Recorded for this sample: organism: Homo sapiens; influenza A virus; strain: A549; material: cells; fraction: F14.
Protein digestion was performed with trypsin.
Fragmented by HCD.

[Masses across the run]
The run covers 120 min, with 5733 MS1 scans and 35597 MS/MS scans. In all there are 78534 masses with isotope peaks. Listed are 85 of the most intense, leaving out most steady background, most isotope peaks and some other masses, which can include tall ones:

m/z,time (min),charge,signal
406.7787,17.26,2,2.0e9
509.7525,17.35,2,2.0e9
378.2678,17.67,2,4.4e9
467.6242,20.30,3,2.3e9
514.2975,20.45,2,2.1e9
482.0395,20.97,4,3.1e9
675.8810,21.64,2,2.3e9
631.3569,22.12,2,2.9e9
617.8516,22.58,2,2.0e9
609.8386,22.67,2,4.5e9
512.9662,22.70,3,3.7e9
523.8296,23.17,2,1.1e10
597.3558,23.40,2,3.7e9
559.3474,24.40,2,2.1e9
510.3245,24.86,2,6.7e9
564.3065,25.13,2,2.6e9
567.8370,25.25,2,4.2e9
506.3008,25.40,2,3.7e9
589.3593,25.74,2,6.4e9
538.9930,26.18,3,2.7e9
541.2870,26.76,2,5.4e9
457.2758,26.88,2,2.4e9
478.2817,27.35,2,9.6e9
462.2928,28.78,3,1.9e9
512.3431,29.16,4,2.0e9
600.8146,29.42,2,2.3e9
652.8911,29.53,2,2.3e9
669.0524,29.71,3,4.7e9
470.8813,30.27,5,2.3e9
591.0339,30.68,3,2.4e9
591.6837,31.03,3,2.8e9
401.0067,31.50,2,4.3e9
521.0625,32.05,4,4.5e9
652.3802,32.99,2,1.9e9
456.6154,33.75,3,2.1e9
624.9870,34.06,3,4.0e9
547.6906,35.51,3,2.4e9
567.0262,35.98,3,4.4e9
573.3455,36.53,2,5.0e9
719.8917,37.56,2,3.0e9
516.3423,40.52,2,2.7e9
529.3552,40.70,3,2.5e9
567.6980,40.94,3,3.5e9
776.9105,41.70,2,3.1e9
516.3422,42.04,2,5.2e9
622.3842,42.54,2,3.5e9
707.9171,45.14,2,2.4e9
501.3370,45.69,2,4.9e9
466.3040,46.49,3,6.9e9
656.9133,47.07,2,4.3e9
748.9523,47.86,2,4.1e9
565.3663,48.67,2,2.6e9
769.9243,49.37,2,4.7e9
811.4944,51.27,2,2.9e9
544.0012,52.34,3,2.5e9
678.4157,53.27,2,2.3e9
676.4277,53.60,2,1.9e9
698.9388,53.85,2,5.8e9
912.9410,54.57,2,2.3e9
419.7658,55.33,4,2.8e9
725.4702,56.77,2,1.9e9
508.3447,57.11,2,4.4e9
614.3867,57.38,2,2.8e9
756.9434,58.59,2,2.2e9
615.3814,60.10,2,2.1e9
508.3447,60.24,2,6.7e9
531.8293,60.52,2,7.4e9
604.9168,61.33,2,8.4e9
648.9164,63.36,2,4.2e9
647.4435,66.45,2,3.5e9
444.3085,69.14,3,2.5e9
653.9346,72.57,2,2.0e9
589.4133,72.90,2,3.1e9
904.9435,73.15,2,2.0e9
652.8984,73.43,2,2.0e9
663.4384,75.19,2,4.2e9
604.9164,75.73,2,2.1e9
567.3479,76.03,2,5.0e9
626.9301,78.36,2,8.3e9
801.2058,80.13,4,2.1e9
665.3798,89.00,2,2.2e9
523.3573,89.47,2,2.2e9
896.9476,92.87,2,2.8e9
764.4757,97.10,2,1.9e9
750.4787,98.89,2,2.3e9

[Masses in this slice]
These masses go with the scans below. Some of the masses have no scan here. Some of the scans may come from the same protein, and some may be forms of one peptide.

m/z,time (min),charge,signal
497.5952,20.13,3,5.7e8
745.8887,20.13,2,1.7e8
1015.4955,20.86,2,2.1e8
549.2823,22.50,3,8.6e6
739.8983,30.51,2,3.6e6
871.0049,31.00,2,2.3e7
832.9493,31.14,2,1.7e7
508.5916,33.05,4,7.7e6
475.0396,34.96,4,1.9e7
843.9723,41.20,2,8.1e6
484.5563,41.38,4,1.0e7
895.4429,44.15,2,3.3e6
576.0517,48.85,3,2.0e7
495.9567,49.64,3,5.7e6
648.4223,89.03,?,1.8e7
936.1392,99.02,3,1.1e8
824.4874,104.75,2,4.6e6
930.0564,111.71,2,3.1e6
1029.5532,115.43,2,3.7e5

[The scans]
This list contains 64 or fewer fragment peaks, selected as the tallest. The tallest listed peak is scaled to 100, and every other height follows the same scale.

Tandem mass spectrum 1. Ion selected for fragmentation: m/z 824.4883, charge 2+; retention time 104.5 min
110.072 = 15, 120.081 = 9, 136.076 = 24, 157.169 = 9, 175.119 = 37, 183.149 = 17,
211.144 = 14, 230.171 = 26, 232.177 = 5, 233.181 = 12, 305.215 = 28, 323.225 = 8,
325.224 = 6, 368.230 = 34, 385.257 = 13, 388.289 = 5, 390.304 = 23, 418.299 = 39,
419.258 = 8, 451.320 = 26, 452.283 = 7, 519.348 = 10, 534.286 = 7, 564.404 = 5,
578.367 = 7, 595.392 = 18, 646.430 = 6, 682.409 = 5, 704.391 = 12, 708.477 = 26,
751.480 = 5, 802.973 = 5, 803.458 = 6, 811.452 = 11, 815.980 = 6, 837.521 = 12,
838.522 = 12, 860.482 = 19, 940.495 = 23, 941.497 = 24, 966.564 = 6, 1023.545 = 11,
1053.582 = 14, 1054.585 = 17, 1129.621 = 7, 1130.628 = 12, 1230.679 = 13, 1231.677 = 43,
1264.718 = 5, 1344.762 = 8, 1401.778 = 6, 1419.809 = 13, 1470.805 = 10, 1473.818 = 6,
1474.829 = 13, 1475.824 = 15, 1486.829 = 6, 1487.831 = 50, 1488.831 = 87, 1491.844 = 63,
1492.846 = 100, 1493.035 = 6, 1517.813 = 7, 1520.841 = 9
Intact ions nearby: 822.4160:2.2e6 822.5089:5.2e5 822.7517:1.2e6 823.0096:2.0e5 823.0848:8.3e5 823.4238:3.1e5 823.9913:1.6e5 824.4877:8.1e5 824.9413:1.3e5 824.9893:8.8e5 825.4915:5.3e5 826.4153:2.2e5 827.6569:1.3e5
Fragment ions:
175.119: y1
385.257: y3
595.392: y5
708.477: y6
837.521: y7
966.564: y8
1129.621: y9
1230.679: y10
418.299: b1
519.348: b2
682.409: b3
811.452: b4
940.495: b5
1053.582: b6
368.230: y3-NH3
578.367: y5-NH3
390.304: a1
815.980: precursor-NH3 2+
136.076: Imm-Y
305.215: whole tag
838.522: y7 isotope
941.497: b5 isotope
1054.585: b6 isotope
Ranked matches:
1) (+304.21)-ITYEEIPLPIR | 99%

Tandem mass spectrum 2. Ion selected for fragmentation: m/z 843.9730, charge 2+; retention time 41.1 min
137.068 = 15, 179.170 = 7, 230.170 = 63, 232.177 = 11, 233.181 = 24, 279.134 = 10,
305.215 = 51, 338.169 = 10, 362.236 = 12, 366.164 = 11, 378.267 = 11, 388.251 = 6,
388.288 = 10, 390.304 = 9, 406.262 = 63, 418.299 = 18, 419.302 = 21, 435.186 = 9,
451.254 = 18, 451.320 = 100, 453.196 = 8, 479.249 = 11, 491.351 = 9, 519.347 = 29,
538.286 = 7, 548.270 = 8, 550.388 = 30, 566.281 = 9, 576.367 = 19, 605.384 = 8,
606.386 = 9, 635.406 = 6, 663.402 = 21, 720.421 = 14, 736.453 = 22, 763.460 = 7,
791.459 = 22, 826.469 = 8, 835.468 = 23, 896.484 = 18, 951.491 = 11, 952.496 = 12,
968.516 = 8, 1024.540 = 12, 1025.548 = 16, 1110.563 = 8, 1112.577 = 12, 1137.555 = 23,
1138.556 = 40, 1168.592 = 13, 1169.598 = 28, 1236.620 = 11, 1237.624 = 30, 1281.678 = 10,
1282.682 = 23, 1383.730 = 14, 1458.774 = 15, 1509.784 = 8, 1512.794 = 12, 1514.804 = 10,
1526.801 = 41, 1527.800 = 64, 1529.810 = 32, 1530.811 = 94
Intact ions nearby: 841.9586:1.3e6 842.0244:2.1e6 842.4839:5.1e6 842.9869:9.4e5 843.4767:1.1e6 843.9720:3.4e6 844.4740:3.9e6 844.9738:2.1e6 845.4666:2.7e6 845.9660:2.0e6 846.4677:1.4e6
Fragment ions:
451.320: y1
550.388: y2
736.453: y4
896.484: y5
1024.540: y7
1168.592: y9
1281.678: y10
406.262: b1
519.347: b2
576.367: b3
663.402: b4
720.421: b5
791.459: b6
951.491: b7
1137.555: b9
1236.620: b10
378.267: a1
491.351: a2
635.406: a4
763.460: a6
305.215: whole tag
952.496: b7 isotope
Ranked matches:
1) (+304.21)-TLGSGAC(+57.02)GEVK(+304.21) | 99%

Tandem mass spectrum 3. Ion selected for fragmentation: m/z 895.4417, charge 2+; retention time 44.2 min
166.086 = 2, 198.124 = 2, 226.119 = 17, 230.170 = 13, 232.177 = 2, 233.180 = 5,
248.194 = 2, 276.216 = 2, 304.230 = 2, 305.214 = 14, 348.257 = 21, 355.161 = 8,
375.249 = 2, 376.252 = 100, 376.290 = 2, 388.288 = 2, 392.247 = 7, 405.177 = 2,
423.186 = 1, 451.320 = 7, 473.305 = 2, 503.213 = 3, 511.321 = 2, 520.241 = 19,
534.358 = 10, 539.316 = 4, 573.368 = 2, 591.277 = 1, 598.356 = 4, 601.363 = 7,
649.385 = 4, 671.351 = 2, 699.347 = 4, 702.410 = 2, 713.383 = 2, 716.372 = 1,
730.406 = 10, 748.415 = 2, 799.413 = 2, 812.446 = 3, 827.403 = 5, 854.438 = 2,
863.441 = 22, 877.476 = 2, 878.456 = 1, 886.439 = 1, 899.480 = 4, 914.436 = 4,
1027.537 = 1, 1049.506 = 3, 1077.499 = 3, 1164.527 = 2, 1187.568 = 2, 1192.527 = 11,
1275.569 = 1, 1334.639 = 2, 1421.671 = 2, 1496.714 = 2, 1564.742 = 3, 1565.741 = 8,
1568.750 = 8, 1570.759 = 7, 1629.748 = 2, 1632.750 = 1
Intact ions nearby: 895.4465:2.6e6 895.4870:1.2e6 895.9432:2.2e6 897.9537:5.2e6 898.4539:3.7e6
Fragment ions:
451.320: y1
598.356: y2
713.383: y3
392.247: b1
539.316: b2
699.347: b3
827.403: b4
914.436: b5
1077.499: b6
1192.527: b7
534.358: y2-CH4SO
649.385: y3-CH4SO
812.446: y4-CH4SO
899.480: y5-CH4SO
1027.537: y6-CH4SO
1187.568: y7-CH4SO
1334.639: y8-CH4SO
1275.569: b8-CH4SO
511.321: a2
671.351: a3
799.413: a4
1049.506: a6
1164.527: a7
863.441: precursor-CH4SO 2+
886.439: precursor-H2O 2+
305.214: whole tag
Ranked matches:
1) (+304.21)-SFC(+57.02)QSYDM(+15.99)K(+304.21) | 90%

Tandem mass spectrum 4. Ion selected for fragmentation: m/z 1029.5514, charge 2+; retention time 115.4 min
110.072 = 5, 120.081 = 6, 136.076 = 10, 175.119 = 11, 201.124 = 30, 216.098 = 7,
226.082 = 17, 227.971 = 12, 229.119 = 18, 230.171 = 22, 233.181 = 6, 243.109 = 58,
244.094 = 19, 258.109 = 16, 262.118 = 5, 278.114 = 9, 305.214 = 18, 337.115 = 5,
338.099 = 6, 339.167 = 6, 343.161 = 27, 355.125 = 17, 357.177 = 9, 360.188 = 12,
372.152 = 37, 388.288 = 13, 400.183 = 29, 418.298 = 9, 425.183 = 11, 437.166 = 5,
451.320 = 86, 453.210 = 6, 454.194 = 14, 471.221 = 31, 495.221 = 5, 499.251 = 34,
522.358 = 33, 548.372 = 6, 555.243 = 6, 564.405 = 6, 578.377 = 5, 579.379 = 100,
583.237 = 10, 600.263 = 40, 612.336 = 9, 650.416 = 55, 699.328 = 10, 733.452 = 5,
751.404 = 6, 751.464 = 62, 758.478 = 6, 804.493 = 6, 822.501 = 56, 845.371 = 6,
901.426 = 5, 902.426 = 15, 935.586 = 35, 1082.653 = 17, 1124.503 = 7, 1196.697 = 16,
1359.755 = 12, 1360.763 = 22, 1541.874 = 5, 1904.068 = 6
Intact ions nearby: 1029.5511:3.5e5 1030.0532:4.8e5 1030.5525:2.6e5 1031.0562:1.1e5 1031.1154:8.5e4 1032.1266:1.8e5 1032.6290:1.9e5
Fragment ions:
451.320: y1
522.358: y2
579.379: y3
650.416: y4
751.464: y5
822.501: y6
935.586: y7
1082.653: y8
1196.697: y9
1359.755: y10
229.119: b2
343.161: b3
471.221: b4
600.263: b5
699.328: b6
733.452: y5-H2O
804.493: y6-H2O
453.210: b4-H2O
454.194: b4-NH3
583.237: b5-NH3
845.371: b7-NH3
201.124: a2
243.109: NQ internal
258.109: QE internal
262.118: NF internal
278.114: YN internal
339.167: QEV-H2O internal
357.177: QEV internal
372.152: NQE internal
425.183: YNF internal
120.081: Imm-F
136.076: Imm-Y
305.214: whole tag
Ranked matches:
1) DINQEVYNFLATAGAK(+304.21) | 99%

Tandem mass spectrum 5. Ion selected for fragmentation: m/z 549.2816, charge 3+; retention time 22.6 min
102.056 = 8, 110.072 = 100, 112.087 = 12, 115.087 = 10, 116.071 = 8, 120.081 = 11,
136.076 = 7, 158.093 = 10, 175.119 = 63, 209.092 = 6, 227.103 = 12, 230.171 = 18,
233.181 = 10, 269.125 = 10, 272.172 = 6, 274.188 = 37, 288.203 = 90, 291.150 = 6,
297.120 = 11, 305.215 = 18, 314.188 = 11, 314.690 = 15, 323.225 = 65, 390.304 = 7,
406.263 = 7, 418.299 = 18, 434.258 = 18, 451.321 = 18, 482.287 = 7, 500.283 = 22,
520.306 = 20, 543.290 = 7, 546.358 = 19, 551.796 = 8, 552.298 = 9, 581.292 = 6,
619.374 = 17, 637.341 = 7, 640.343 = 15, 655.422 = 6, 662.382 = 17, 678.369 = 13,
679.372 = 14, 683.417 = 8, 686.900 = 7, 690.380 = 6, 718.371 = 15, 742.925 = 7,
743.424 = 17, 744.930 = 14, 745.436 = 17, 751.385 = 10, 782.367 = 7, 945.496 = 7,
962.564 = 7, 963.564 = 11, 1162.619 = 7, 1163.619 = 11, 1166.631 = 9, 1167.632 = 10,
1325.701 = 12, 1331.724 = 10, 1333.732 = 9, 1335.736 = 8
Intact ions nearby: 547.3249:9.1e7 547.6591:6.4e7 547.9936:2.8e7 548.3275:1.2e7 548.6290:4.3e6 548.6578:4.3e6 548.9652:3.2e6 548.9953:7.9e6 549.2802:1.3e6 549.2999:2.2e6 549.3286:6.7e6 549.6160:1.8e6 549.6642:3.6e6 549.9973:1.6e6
Fragment ions:
175.119: y1
288.203: y2
500.283: y4
637.341: y5
751.385: y6
434.258: b1
581.292: b2
782.367: b4
158.093: y1-NH3
718.371: b4-CH4SO
945.496: b6-CH4SO
406.263: a1
102.056: Imm-E
110.072: Imm-H
112.087: Imm-R-NH3
305.215: whole tag
Ranked matches:
1) (+304.21)-EM(+15.99)SNINHPDIR | 99%

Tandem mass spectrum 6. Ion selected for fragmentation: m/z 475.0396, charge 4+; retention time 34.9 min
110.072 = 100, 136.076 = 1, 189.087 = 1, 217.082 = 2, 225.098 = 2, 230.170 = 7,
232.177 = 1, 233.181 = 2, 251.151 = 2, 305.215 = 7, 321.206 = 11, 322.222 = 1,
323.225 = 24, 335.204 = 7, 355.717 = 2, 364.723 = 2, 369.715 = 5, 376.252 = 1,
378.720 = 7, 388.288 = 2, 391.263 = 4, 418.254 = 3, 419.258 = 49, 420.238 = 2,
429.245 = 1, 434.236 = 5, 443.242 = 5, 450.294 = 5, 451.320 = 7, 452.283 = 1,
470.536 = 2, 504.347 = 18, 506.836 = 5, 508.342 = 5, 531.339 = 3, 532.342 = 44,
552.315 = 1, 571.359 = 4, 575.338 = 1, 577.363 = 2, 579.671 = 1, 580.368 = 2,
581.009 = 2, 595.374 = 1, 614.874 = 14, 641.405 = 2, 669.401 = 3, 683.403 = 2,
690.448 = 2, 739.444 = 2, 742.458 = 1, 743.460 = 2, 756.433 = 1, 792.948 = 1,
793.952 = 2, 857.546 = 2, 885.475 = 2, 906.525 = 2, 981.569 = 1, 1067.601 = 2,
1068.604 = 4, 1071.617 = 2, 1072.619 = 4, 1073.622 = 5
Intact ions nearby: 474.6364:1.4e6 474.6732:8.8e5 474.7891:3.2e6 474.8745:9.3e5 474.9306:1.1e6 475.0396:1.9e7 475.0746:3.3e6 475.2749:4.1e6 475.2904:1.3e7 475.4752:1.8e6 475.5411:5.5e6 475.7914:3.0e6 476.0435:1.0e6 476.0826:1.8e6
Fragment ions:
451.320: y1
580.368: y2
506.836: y3 2+
571.359: y4 2+
614.874: y5 2+
683.403: y6 2+
532.342: b2
669.401: b3
335.204: b3 2+
756.433: b4
378.720: b4 2+
885.475: b5
443.242: b5 2+
369.715: b4-H2O 2+
434.236: b5-H2O 2+
504.347: a2
641.405: a3
470.536: precursor-H2O 4+
189.087: SE-CO internal
217.082: SE internal
225.098: HS internal
110.072: Imm-H
305.215: whole tag
Ranked matches:
1) (+304.21)-LNHSEK(+304.21)EK(+304.21) | 95%

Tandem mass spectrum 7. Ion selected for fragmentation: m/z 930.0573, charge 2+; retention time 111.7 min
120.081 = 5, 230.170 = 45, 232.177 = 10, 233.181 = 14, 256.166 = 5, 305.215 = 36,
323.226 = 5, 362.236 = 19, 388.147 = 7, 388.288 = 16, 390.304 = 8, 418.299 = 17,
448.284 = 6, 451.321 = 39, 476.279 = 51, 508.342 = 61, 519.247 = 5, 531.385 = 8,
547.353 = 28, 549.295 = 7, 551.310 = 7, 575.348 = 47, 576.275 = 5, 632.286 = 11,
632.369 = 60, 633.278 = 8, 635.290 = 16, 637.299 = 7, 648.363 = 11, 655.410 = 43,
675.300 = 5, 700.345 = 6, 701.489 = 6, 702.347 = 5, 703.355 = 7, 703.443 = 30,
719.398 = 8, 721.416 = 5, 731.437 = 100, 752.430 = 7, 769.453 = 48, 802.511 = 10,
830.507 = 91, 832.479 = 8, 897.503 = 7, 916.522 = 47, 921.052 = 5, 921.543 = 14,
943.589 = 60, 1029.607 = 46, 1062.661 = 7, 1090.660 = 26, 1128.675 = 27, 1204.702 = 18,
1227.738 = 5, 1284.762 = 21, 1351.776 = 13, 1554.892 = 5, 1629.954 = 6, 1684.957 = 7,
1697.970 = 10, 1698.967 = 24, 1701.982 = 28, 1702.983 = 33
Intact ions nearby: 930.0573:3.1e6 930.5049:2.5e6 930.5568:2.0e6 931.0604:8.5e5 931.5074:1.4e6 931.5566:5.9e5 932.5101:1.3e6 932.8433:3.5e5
Fragment ions:
451.321: y1
508.342: y2
655.410: y3
769.453: y4
916.522: y5
1029.607: y6
1128.675: y7
1227.738: y8
1284.762: y9
362.236: b1
476.279: b2
575.348: b3
632.369: b4
731.437: b5
830.507: b6
943.589: b7
1090.660: b8
1204.702: b9
1351.776: b10
752.430: y4-NH3
448.284: a2
547.353: a3
703.443: a5
802.511: a6
1062.661: a8
921.052: precursor-H2O 2+
921.543: precursor-NH3 2+
256.166: VGV internal
120.081: Imm-F
305.215: whole tag
Ranked matches:
1) (+304.21)-GNVGVVLFNFGK(+304.21) | 99%

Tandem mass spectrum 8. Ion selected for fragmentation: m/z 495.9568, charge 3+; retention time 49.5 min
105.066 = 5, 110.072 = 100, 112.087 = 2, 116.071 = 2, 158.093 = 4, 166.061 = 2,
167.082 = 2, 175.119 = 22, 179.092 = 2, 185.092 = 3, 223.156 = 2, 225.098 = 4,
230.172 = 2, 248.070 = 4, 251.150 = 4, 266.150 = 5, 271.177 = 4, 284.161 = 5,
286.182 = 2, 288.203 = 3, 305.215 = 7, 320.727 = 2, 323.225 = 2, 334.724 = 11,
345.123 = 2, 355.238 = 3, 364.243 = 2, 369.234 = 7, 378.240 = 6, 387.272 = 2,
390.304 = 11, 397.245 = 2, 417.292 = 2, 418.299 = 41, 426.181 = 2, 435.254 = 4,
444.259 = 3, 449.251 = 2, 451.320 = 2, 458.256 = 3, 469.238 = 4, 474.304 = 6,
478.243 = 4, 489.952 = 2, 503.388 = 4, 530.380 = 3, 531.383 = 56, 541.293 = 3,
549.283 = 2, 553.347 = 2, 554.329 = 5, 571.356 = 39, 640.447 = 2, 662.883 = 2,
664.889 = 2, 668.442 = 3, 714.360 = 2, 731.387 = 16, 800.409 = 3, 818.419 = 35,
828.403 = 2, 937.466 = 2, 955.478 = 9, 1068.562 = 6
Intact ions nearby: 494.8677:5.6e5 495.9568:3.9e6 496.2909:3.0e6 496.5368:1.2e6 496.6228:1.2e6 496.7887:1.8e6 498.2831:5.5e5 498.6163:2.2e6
Fragment ions:
175.119: y1
288.203: y2
387.272: y3
474.304: y4
571.356: y5
286.182: y5 2+
731.387: y6
818.419: y7
955.478: y8
478.243: y8 2+
1068.562: y9
418.299: b1
531.383: b2
668.442: b3
334.724: b3 2+
378.240: b4 2+
458.256: b5 2+
158.093: y1-NH3
271.177: y2-NH3
553.347: y5-H2O
554.329: y5-NH3
714.360: y6-NH3
800.409: y7-H2O
937.466: y8-H2O
469.238: y8-H2O 2+
369.234: b4-H2O 2+
449.251: b5-H2O 2+
541.293: b7-H2O 2+
390.304: a1
503.388: a2
640.447: a3
489.952: precursor-H2O 3+
167.082: PS-H2O internal
185.092: PS internal
223.156: LH-CO internal
225.098: HS internal
248.070: SC(+57.02) internal
251.150: LH internal
266.150: PSV-H2O internal
284.161: PSV internal
345.123: SC(+57.02)P internal
397.245: PSVL internal
110.072: Imm-H
112.087: Imm-R-NH3
305.215: whole tag
Ranked matches:
1) (+304.21)-ILHSC(+57.02)PSVLR | 99%

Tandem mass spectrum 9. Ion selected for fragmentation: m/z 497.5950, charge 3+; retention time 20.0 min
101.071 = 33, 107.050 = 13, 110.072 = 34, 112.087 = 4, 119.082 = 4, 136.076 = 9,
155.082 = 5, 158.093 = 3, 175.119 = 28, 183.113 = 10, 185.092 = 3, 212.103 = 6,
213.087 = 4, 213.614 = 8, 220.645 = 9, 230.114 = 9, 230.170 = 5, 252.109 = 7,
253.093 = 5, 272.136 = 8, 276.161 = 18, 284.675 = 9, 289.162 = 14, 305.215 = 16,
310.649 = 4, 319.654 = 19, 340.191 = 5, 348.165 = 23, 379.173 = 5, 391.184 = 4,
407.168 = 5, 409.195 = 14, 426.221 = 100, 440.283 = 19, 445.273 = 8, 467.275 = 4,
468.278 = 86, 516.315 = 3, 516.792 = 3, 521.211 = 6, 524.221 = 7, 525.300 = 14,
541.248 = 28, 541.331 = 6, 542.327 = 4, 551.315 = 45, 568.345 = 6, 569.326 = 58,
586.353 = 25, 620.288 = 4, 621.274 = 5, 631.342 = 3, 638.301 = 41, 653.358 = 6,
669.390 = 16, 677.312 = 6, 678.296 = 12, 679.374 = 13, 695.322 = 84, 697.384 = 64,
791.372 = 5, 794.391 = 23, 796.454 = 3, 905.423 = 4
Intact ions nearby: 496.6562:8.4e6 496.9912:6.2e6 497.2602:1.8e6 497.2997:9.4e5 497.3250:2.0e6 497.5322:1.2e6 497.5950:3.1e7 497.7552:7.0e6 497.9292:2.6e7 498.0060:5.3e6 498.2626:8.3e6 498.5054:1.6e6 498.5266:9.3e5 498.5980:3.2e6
Fragment ions:
175.119: y1
289.162: y2
426.221: y3
213.614: y3 2+
541.248: y4
638.301: y5
319.654: y5 2+
695.322: y6
348.165: y6 2+
794.391: y7
468.278: b1
569.326: b2
697.384: b3
796.454: b4
158.093: y1-NH3
272.136: y2-NH3
409.195: y3-NH3
524.221: y4-NH3
620.288: y5-H2O
621.274: y5-NH3
310.649: y5-H2O 2+
677.312: y6-H2O
678.296: y6-NH3
905.423: y8-NH3
551.315: b2-H2O
679.374: b3-H2O
440.283: a1
541.331: a2
669.390: a3
155.082: GP internal
185.092: PD-CO internal
212.103: TQ-H2O internal
213.087: PD internal
230.114: TQ internal
252.109: HN internal
253.093: DH internal
407.168: GPDH internal
101.071: Imm-Q
110.072: Imm-H
112.087: Imm-R-NH3
136.076: Imm-Y
305.215: whole tag
Ranked matches:
1) (+304.21)-YTQVGPDHNR | 99%

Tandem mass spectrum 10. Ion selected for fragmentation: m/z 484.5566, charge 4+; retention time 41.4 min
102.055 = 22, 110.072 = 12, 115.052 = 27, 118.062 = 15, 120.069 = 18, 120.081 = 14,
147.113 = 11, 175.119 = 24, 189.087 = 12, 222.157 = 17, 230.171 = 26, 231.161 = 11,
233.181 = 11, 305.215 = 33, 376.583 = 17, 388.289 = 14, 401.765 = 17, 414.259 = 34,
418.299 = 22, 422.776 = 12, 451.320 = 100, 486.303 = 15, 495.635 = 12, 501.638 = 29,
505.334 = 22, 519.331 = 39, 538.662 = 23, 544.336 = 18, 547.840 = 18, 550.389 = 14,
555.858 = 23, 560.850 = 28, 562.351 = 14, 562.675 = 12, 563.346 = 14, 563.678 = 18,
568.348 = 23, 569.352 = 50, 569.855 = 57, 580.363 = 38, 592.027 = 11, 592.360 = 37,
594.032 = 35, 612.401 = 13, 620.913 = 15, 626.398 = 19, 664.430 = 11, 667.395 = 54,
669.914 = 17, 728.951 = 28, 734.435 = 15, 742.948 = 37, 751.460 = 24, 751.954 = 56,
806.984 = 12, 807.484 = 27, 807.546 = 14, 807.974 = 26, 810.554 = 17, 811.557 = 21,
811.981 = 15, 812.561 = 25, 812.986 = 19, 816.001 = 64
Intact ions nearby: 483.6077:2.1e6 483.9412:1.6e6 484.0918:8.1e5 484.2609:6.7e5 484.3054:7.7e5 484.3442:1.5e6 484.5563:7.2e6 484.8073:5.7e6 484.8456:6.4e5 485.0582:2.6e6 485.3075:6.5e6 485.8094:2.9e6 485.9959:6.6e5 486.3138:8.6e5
Fragment ions:
451.320: y1
580.363: y2
667.395: y3
231.161: b1 2+
422.776: b4 2+
742.948: b10 2+
495.635: b10 3+
562.351: y2-H2O
728.951: y10-H2O 2+
414.259: b4-NH3 2+
519.331: b6-NH3 2+
569.855: b7-NH3 2+
626.398: b8-NH3 2+
669.914: b9-NH3 2+
734.435: b10-NH3 2+
102.055: Imm-E
305.215: whole tag
Ranked matches:
1) (+304.21)-RLNRPLTLSEK(+304.21) | 65%

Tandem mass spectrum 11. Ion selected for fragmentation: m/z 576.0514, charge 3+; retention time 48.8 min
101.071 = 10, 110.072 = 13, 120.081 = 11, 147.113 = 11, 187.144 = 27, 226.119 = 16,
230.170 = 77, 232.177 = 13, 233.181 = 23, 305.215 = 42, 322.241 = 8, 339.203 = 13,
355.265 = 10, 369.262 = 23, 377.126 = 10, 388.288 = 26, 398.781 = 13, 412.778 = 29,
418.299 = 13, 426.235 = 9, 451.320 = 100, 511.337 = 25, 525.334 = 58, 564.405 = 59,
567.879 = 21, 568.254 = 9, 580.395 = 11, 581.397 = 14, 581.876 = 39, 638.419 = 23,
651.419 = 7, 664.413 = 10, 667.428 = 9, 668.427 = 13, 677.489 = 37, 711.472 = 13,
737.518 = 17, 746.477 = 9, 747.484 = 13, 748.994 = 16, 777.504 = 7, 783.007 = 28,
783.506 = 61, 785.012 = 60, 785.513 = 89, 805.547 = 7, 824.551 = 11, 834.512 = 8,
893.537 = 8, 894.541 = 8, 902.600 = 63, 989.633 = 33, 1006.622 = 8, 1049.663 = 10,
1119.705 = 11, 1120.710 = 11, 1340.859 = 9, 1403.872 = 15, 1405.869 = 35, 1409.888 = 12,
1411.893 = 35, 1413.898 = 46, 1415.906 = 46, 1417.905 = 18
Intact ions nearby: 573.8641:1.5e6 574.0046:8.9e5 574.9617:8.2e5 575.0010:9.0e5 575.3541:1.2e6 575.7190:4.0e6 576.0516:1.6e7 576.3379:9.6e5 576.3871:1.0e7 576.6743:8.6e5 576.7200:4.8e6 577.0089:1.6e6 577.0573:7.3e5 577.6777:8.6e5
Fragment ions:
451.320: y1
564.405: y2
677.489: y3
805.547: y4
902.600: y5
989.633: y6
737.518: b1
369.262: b1 2+
824.551: b2
412.778: b2 2+
1049.663: b4
525.334: b4 2+
581.876: b5 2+
638.419: b6 2+
339.203: PQL internal
426.235: SPQL internal
101.071: Imm-Q
305.215: whole tag
Ranked matches:
1) (+304.21)-K(+304.21)SPQLLK(+304.21) | 99%

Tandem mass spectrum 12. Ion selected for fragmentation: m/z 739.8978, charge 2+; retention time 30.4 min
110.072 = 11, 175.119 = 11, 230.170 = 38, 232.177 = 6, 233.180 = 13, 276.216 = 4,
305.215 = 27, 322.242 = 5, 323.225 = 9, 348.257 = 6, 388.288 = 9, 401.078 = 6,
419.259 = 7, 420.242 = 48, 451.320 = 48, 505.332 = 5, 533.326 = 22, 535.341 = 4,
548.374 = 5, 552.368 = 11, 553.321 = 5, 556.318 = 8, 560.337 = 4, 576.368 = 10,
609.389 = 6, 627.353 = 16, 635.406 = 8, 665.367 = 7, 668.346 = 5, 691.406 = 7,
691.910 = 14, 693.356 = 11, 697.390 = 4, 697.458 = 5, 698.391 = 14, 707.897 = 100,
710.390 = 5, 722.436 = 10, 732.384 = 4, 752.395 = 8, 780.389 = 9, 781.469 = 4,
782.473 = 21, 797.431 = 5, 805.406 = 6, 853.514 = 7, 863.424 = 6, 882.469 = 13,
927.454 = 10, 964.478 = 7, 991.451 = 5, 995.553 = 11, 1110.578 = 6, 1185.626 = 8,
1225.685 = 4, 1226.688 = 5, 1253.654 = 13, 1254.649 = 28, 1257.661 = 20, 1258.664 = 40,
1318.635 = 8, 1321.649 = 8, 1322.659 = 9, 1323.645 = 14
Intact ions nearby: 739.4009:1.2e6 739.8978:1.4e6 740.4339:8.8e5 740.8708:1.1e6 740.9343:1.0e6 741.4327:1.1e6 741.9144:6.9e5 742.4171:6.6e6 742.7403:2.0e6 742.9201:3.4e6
Fragment ions:
451.320: y1
552.368: y2
420.242: b1
533.326: b2
693.356: b3
780.389: b4
535.341: y2-NH3
635.406: y3-CH4SO
722.436: y4-CH4SO
882.469: y5-CH4SO
995.553: y6-CH4SO
863.424: b5-CH4SO
964.478: b6-CH4SO
505.332: a2
665.367: a3
752.395: a4
707.897: precursor-CH4SO 2+
305.215: whole tag
Ranked matches:
1) (+304.21)-DIC(+57.02)SM(+15.99)TK(+304.21) | 99%
Likely also present: (+304.21)-NHAAPFSK(+304.21), charge 2, m/z 740.43; its peaks: b2 556.318, b3 627.353, b4 698.391, y4 782.473, y5 853.514

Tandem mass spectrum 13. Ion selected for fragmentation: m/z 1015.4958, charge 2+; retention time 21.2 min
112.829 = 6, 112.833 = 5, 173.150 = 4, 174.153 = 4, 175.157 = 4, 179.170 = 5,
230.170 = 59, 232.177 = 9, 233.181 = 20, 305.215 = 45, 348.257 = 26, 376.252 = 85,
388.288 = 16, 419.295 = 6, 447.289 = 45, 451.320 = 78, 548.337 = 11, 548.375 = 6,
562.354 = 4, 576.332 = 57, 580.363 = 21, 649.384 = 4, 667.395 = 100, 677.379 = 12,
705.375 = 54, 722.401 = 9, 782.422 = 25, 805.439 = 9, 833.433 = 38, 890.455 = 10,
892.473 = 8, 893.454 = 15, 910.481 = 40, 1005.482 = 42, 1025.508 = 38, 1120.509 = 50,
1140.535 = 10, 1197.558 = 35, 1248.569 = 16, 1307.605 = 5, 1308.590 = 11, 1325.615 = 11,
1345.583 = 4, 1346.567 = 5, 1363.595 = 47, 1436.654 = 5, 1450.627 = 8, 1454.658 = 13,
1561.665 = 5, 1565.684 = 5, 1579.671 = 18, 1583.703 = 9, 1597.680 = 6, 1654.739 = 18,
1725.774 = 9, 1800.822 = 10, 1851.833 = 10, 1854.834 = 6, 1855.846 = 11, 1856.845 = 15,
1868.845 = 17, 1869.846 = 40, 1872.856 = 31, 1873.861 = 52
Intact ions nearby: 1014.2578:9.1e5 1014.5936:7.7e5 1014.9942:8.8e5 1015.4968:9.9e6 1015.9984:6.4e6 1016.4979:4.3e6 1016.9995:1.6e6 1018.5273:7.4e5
Fragment ions:
451.320: y1
580.363: y2
667.395: y3
782.422: y4
910.481: y5
1025.508: y6
1140.535: y7
1197.558: y8
1325.615: y9
1454.658: y10
1583.703: y11
1654.739: y12
376.252: b1
447.289: b2
576.332: b3
705.375: b4
833.433: b5
890.455: b6
1005.482: b7
1120.509: b8
1248.569: b9
1363.595: b10
1450.627: b11
1579.671: b12
562.354: y2-H2O
649.384: y3-H2O
892.473: y5-H2O
893.454: y5-NH3
1307.605: y9-H2O
1308.590: y9-NH3
1436.654: y10-H2O
1565.684: y11-H2O
1345.583: b10-H2O
1346.567: b10-NH3
1561.665: b12-H2O
348.257: a1
419.295: a2
548.337: a3
677.379: a4
805.439: a5
305.215: whole tag
Ranked matches:
1) (+304.21)-AAEEQGDDQDSEK(+304.21) | 99%

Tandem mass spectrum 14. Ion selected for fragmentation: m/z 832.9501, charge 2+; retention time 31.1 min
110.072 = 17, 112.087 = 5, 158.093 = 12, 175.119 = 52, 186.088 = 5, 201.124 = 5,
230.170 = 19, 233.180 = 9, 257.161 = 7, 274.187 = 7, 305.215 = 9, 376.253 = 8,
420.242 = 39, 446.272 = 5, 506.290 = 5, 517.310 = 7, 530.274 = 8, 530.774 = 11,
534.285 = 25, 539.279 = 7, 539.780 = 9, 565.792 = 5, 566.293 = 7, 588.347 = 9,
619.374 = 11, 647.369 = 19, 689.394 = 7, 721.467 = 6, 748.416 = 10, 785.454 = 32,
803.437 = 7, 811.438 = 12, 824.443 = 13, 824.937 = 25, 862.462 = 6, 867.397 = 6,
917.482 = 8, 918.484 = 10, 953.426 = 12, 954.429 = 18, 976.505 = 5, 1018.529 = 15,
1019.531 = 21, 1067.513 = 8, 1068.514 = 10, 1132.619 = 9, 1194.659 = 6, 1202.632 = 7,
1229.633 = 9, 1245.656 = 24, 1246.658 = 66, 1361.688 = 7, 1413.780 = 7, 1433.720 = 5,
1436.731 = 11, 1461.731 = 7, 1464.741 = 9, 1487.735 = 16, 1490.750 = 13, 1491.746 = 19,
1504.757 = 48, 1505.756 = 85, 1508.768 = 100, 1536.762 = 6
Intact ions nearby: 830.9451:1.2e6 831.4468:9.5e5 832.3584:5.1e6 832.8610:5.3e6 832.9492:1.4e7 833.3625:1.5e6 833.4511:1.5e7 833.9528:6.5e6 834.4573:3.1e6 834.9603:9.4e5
Fragment ions:
175.119: y1
274.187: y2
446.272: y4
517.310: y5
588.347: y6
689.394: y7
803.437: y8
917.482: y9
1018.529: y10
1245.656: y12
420.242: b1
534.285: b2
647.369: b3
748.416: b4
862.462: b5
976.505: b6
158.093: y1-NH3
257.161: y2-NH3
506.290: a2
619.374: a3
824.443: precursor-NH3 2+
112.087: Imm-R-NH3
305.215: whole tag
824.937: precursor-NH3 2+ isotope
Ranked matches:
1) (+304.21)-DNITNNTAAATVR | 99%

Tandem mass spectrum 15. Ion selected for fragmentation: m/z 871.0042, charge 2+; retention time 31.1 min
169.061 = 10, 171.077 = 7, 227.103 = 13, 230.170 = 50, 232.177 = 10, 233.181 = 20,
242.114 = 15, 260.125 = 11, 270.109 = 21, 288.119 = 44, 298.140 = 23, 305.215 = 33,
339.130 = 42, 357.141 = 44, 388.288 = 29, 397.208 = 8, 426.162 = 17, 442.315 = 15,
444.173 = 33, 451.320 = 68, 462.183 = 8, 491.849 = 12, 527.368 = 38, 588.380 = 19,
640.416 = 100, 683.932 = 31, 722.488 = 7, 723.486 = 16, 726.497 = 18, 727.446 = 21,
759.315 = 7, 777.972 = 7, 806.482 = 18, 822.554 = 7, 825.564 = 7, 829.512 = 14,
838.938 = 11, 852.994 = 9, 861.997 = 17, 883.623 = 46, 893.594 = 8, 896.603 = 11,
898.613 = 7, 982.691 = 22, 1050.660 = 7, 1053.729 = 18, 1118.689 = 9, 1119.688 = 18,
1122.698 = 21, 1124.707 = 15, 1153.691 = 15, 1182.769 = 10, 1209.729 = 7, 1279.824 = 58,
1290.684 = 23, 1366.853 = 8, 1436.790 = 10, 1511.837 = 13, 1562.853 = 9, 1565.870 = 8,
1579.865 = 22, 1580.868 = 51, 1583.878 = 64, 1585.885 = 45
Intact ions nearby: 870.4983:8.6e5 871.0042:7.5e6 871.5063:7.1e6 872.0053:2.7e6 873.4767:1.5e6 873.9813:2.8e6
Fragment ions:
451.320: y1
883.623: y2
982.691: y3
1053.729: y4
1182.769: y5
1279.824: y6
640.416: y6 2+
1366.853: y7
683.932: y7 2+
727.446: y8 2+
777.972: y9 2+
806.482: y10 2+
288.119: b3
462.183: b5
759.315: b8
1290.684: b10
169.061: b2-H2O
270.109: b3-H2O
357.141: b4-H2O
444.173: b5-H2O
260.125: a3
861.997: precursor-H2O 2+
227.103: PE internal
298.140: PEA internal
397.208: PEAV internal
829.512: PEAVK(+304.21) internal
305.215: whole tag
Ranked matches:
1) (+42.01)-SGTSSPEAVK(+304.21)K(+304.21) | 99%

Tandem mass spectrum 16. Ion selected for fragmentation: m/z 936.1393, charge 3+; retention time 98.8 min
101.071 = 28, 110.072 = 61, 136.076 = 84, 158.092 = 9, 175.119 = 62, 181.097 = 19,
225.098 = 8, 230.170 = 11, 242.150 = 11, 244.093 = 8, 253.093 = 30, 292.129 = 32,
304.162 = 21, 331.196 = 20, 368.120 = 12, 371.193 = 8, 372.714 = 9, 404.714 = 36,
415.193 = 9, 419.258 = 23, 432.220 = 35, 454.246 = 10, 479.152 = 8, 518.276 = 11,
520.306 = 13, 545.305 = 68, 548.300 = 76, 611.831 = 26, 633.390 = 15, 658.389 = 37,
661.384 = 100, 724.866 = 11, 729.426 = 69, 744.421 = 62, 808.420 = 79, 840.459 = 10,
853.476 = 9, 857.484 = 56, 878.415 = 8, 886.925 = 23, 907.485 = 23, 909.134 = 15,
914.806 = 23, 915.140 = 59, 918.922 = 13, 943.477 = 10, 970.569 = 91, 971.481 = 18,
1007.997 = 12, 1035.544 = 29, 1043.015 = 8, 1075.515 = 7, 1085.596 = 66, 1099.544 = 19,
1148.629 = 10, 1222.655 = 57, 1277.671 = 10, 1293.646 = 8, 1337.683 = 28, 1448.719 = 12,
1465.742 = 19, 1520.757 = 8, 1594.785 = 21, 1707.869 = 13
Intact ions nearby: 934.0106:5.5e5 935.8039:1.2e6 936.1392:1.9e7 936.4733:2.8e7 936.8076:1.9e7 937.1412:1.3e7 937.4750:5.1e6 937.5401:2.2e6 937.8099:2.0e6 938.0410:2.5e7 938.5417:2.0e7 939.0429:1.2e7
Fragment ions:
175.119: y1
304.162: y2
432.220: y3
545.305: y4
658.389: y5
729.426: y6
857.484: y7
970.569: y8
1085.596: y9
1222.655: y10
611.831: y10 2+
1337.683: y11
1465.742: y12
1594.785: y13
1707.869: y14
419.258: b1
548.300: b2
661.384: b3
808.420: b4
971.481: b5
1099.544: b6
918.922: b12 2+
158.092: y1-NH3
415.193: y3-NH3
840.459: y7-NH3
1448.719: y12-NH3
724.866: y12-NH3 2+
744.421: b4-CH4SO
907.485: b5-CH4SO
1035.544: b6-CH4SO
1148.629: b7-CH4SO
1277.671: b8-CH4SO
1520.757: b10-CH4SO
520.306: a2
633.390: a3
914.806: precursor-CH4SO 3+
225.098: DH-CO internal
242.150: QL internal
244.093: QD internal
253.093: DH internal
292.129: YQ internal
368.120: DHD internal
371.193: QLE internal
101.071: Imm-Q
110.072: Imm-H
136.076: Imm-Y
915.140: precursor-CH4SO 3+ isotope
Ranked matches:
1) (+304.21)-NELM(+15.99)YQLEQDHDLQAILQER | 99%

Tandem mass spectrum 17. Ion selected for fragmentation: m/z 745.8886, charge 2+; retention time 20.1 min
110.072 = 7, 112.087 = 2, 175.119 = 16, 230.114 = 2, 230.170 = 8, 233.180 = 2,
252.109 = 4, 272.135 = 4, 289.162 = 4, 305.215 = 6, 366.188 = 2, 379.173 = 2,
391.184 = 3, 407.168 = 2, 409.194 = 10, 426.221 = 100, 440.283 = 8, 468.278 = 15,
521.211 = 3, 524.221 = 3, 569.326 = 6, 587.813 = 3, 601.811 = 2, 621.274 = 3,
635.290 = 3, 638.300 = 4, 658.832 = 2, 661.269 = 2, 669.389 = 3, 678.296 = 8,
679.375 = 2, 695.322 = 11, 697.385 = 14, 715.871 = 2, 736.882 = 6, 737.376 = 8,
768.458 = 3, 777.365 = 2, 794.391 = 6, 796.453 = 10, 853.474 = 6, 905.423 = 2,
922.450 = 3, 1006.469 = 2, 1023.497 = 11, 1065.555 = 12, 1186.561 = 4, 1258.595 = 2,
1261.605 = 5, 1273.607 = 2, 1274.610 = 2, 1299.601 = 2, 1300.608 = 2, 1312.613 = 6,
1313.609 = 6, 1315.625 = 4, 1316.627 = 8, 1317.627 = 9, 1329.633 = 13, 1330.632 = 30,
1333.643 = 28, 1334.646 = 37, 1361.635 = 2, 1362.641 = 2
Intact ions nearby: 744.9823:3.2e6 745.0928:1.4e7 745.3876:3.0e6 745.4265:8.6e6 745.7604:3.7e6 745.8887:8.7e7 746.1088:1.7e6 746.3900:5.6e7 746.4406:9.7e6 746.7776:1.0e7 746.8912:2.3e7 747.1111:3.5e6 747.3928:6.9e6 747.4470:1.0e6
Same neutral mass as scan 9, in a different charge state and at about the same time. Shared peaks include scan 9's b3, b4, y1, y2, y3, y5, y6 and y7.
Fragment ions:
175.119: y1
289.162: y2
426.221: y3
638.300: y5
695.322: y6
794.391: y7
922.450: y8
1023.497: y9
468.278: b1
569.326: b2
697.385: b3
796.453: b4
853.474: b5
1065.555: b7
601.811: b8 2+
658.832: b9 2+
272.135: y2-NH3
409.194: y3-NH3
524.221: y4-NH3
621.274: y5-NH3
678.296: y6-NH3
777.365: y7-NH3
905.423: y8-NH3
1006.469: y9-NH3
679.375: b3-H2O
440.283: a1
669.389: a3
768.458: a4
736.882: precursor-H2O 2+
737.376: precursor-NH3 2+
230.114: TQ internal
252.109: HN internal
407.168: GPDH internal
110.072: Imm-H
112.087: Imm-R-NH3
305.215: whole tag
Ranked matches:
1) (+304.21)-YTQVGPDHNR | 99%

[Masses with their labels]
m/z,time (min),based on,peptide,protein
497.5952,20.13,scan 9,(+304.21)-YTQVGPDHNR,DHX9
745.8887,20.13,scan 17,(+304.21)-YTQVGPDHNR,DHX9
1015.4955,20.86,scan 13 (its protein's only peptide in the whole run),(+304.21)-AAEEQGDDQDSEK(+304.21),HNRNPUL2 (rests on one peptide)
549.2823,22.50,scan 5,(+304.21)-EM(+15.99)SNINHPDIR,MON2
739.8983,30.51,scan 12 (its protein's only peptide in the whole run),(+304.21)-DIC(+57.02)SM(+15.99)TK(+304.21),GRAMD1B (rests on one peptide)
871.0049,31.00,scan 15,(+42.01)-SGTSSPEAVK(+304.21)K(+304.21),MON2
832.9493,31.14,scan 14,(+304.21)-DNITNNTAAATVR,MON2
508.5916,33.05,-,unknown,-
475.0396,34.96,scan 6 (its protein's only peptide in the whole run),(+304.21)-LNHSEK(+304.21)EK(+304.21),ROCK1 (rests on one peptide)
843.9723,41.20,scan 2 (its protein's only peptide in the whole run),(+304.21)-TLGSGAC(+57.02)GEVK(+304.21),CHEK2 (rests on one peptide)
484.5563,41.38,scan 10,(+304.21)-RLNRPLTLSEK(+304.21) (uncertain),"ACO2, if the peptide is right"
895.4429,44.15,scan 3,(+304.21)-SFC(+57.02)QSYDM(+15.99)K(+304.21),MON2
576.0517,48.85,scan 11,(+304.21)-K(+304.21)SPQLLK(+304.21),MTERF4
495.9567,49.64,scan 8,(+304.21)-ILHSC(+57.02)PSVLR,MTERF4
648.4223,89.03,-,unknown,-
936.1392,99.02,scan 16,(+304.21)-NELM(+15.99)YQLEQDHDLQAILQER,DHX9
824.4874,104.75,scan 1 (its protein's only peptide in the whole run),(+304.21)-ITYEEIPLPIR,CLN5 (rests on one peptide)
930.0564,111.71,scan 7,(+304.21)-GNVGVVLFNFGK(+304.21),DUT
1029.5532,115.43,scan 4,DINQEVYNFLATAGAK(+304.21),ACO2

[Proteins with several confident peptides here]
- Scans 3, 5, 14 and 15: 4 peptides of Protein MON2 homolog (MON2, Q7Z3U7). These scans cover residues 2-12, 158-170, 371-379 and 871-881 of its 1717 residues.
- Scans 8 and 11: 2 peptides of Transcription termination factor 4, mitochondrial (MTERF4, Q7Z6M4). These scans cover residues 147-153 and 215-224 of its 381 residues.
- Scans 9, 16 and 17: 2 peptides of ATP-dependent RNA helicase A (DHX9, Q08211). These scans cover residues 200-209 and 366-385 of its 1270 residues.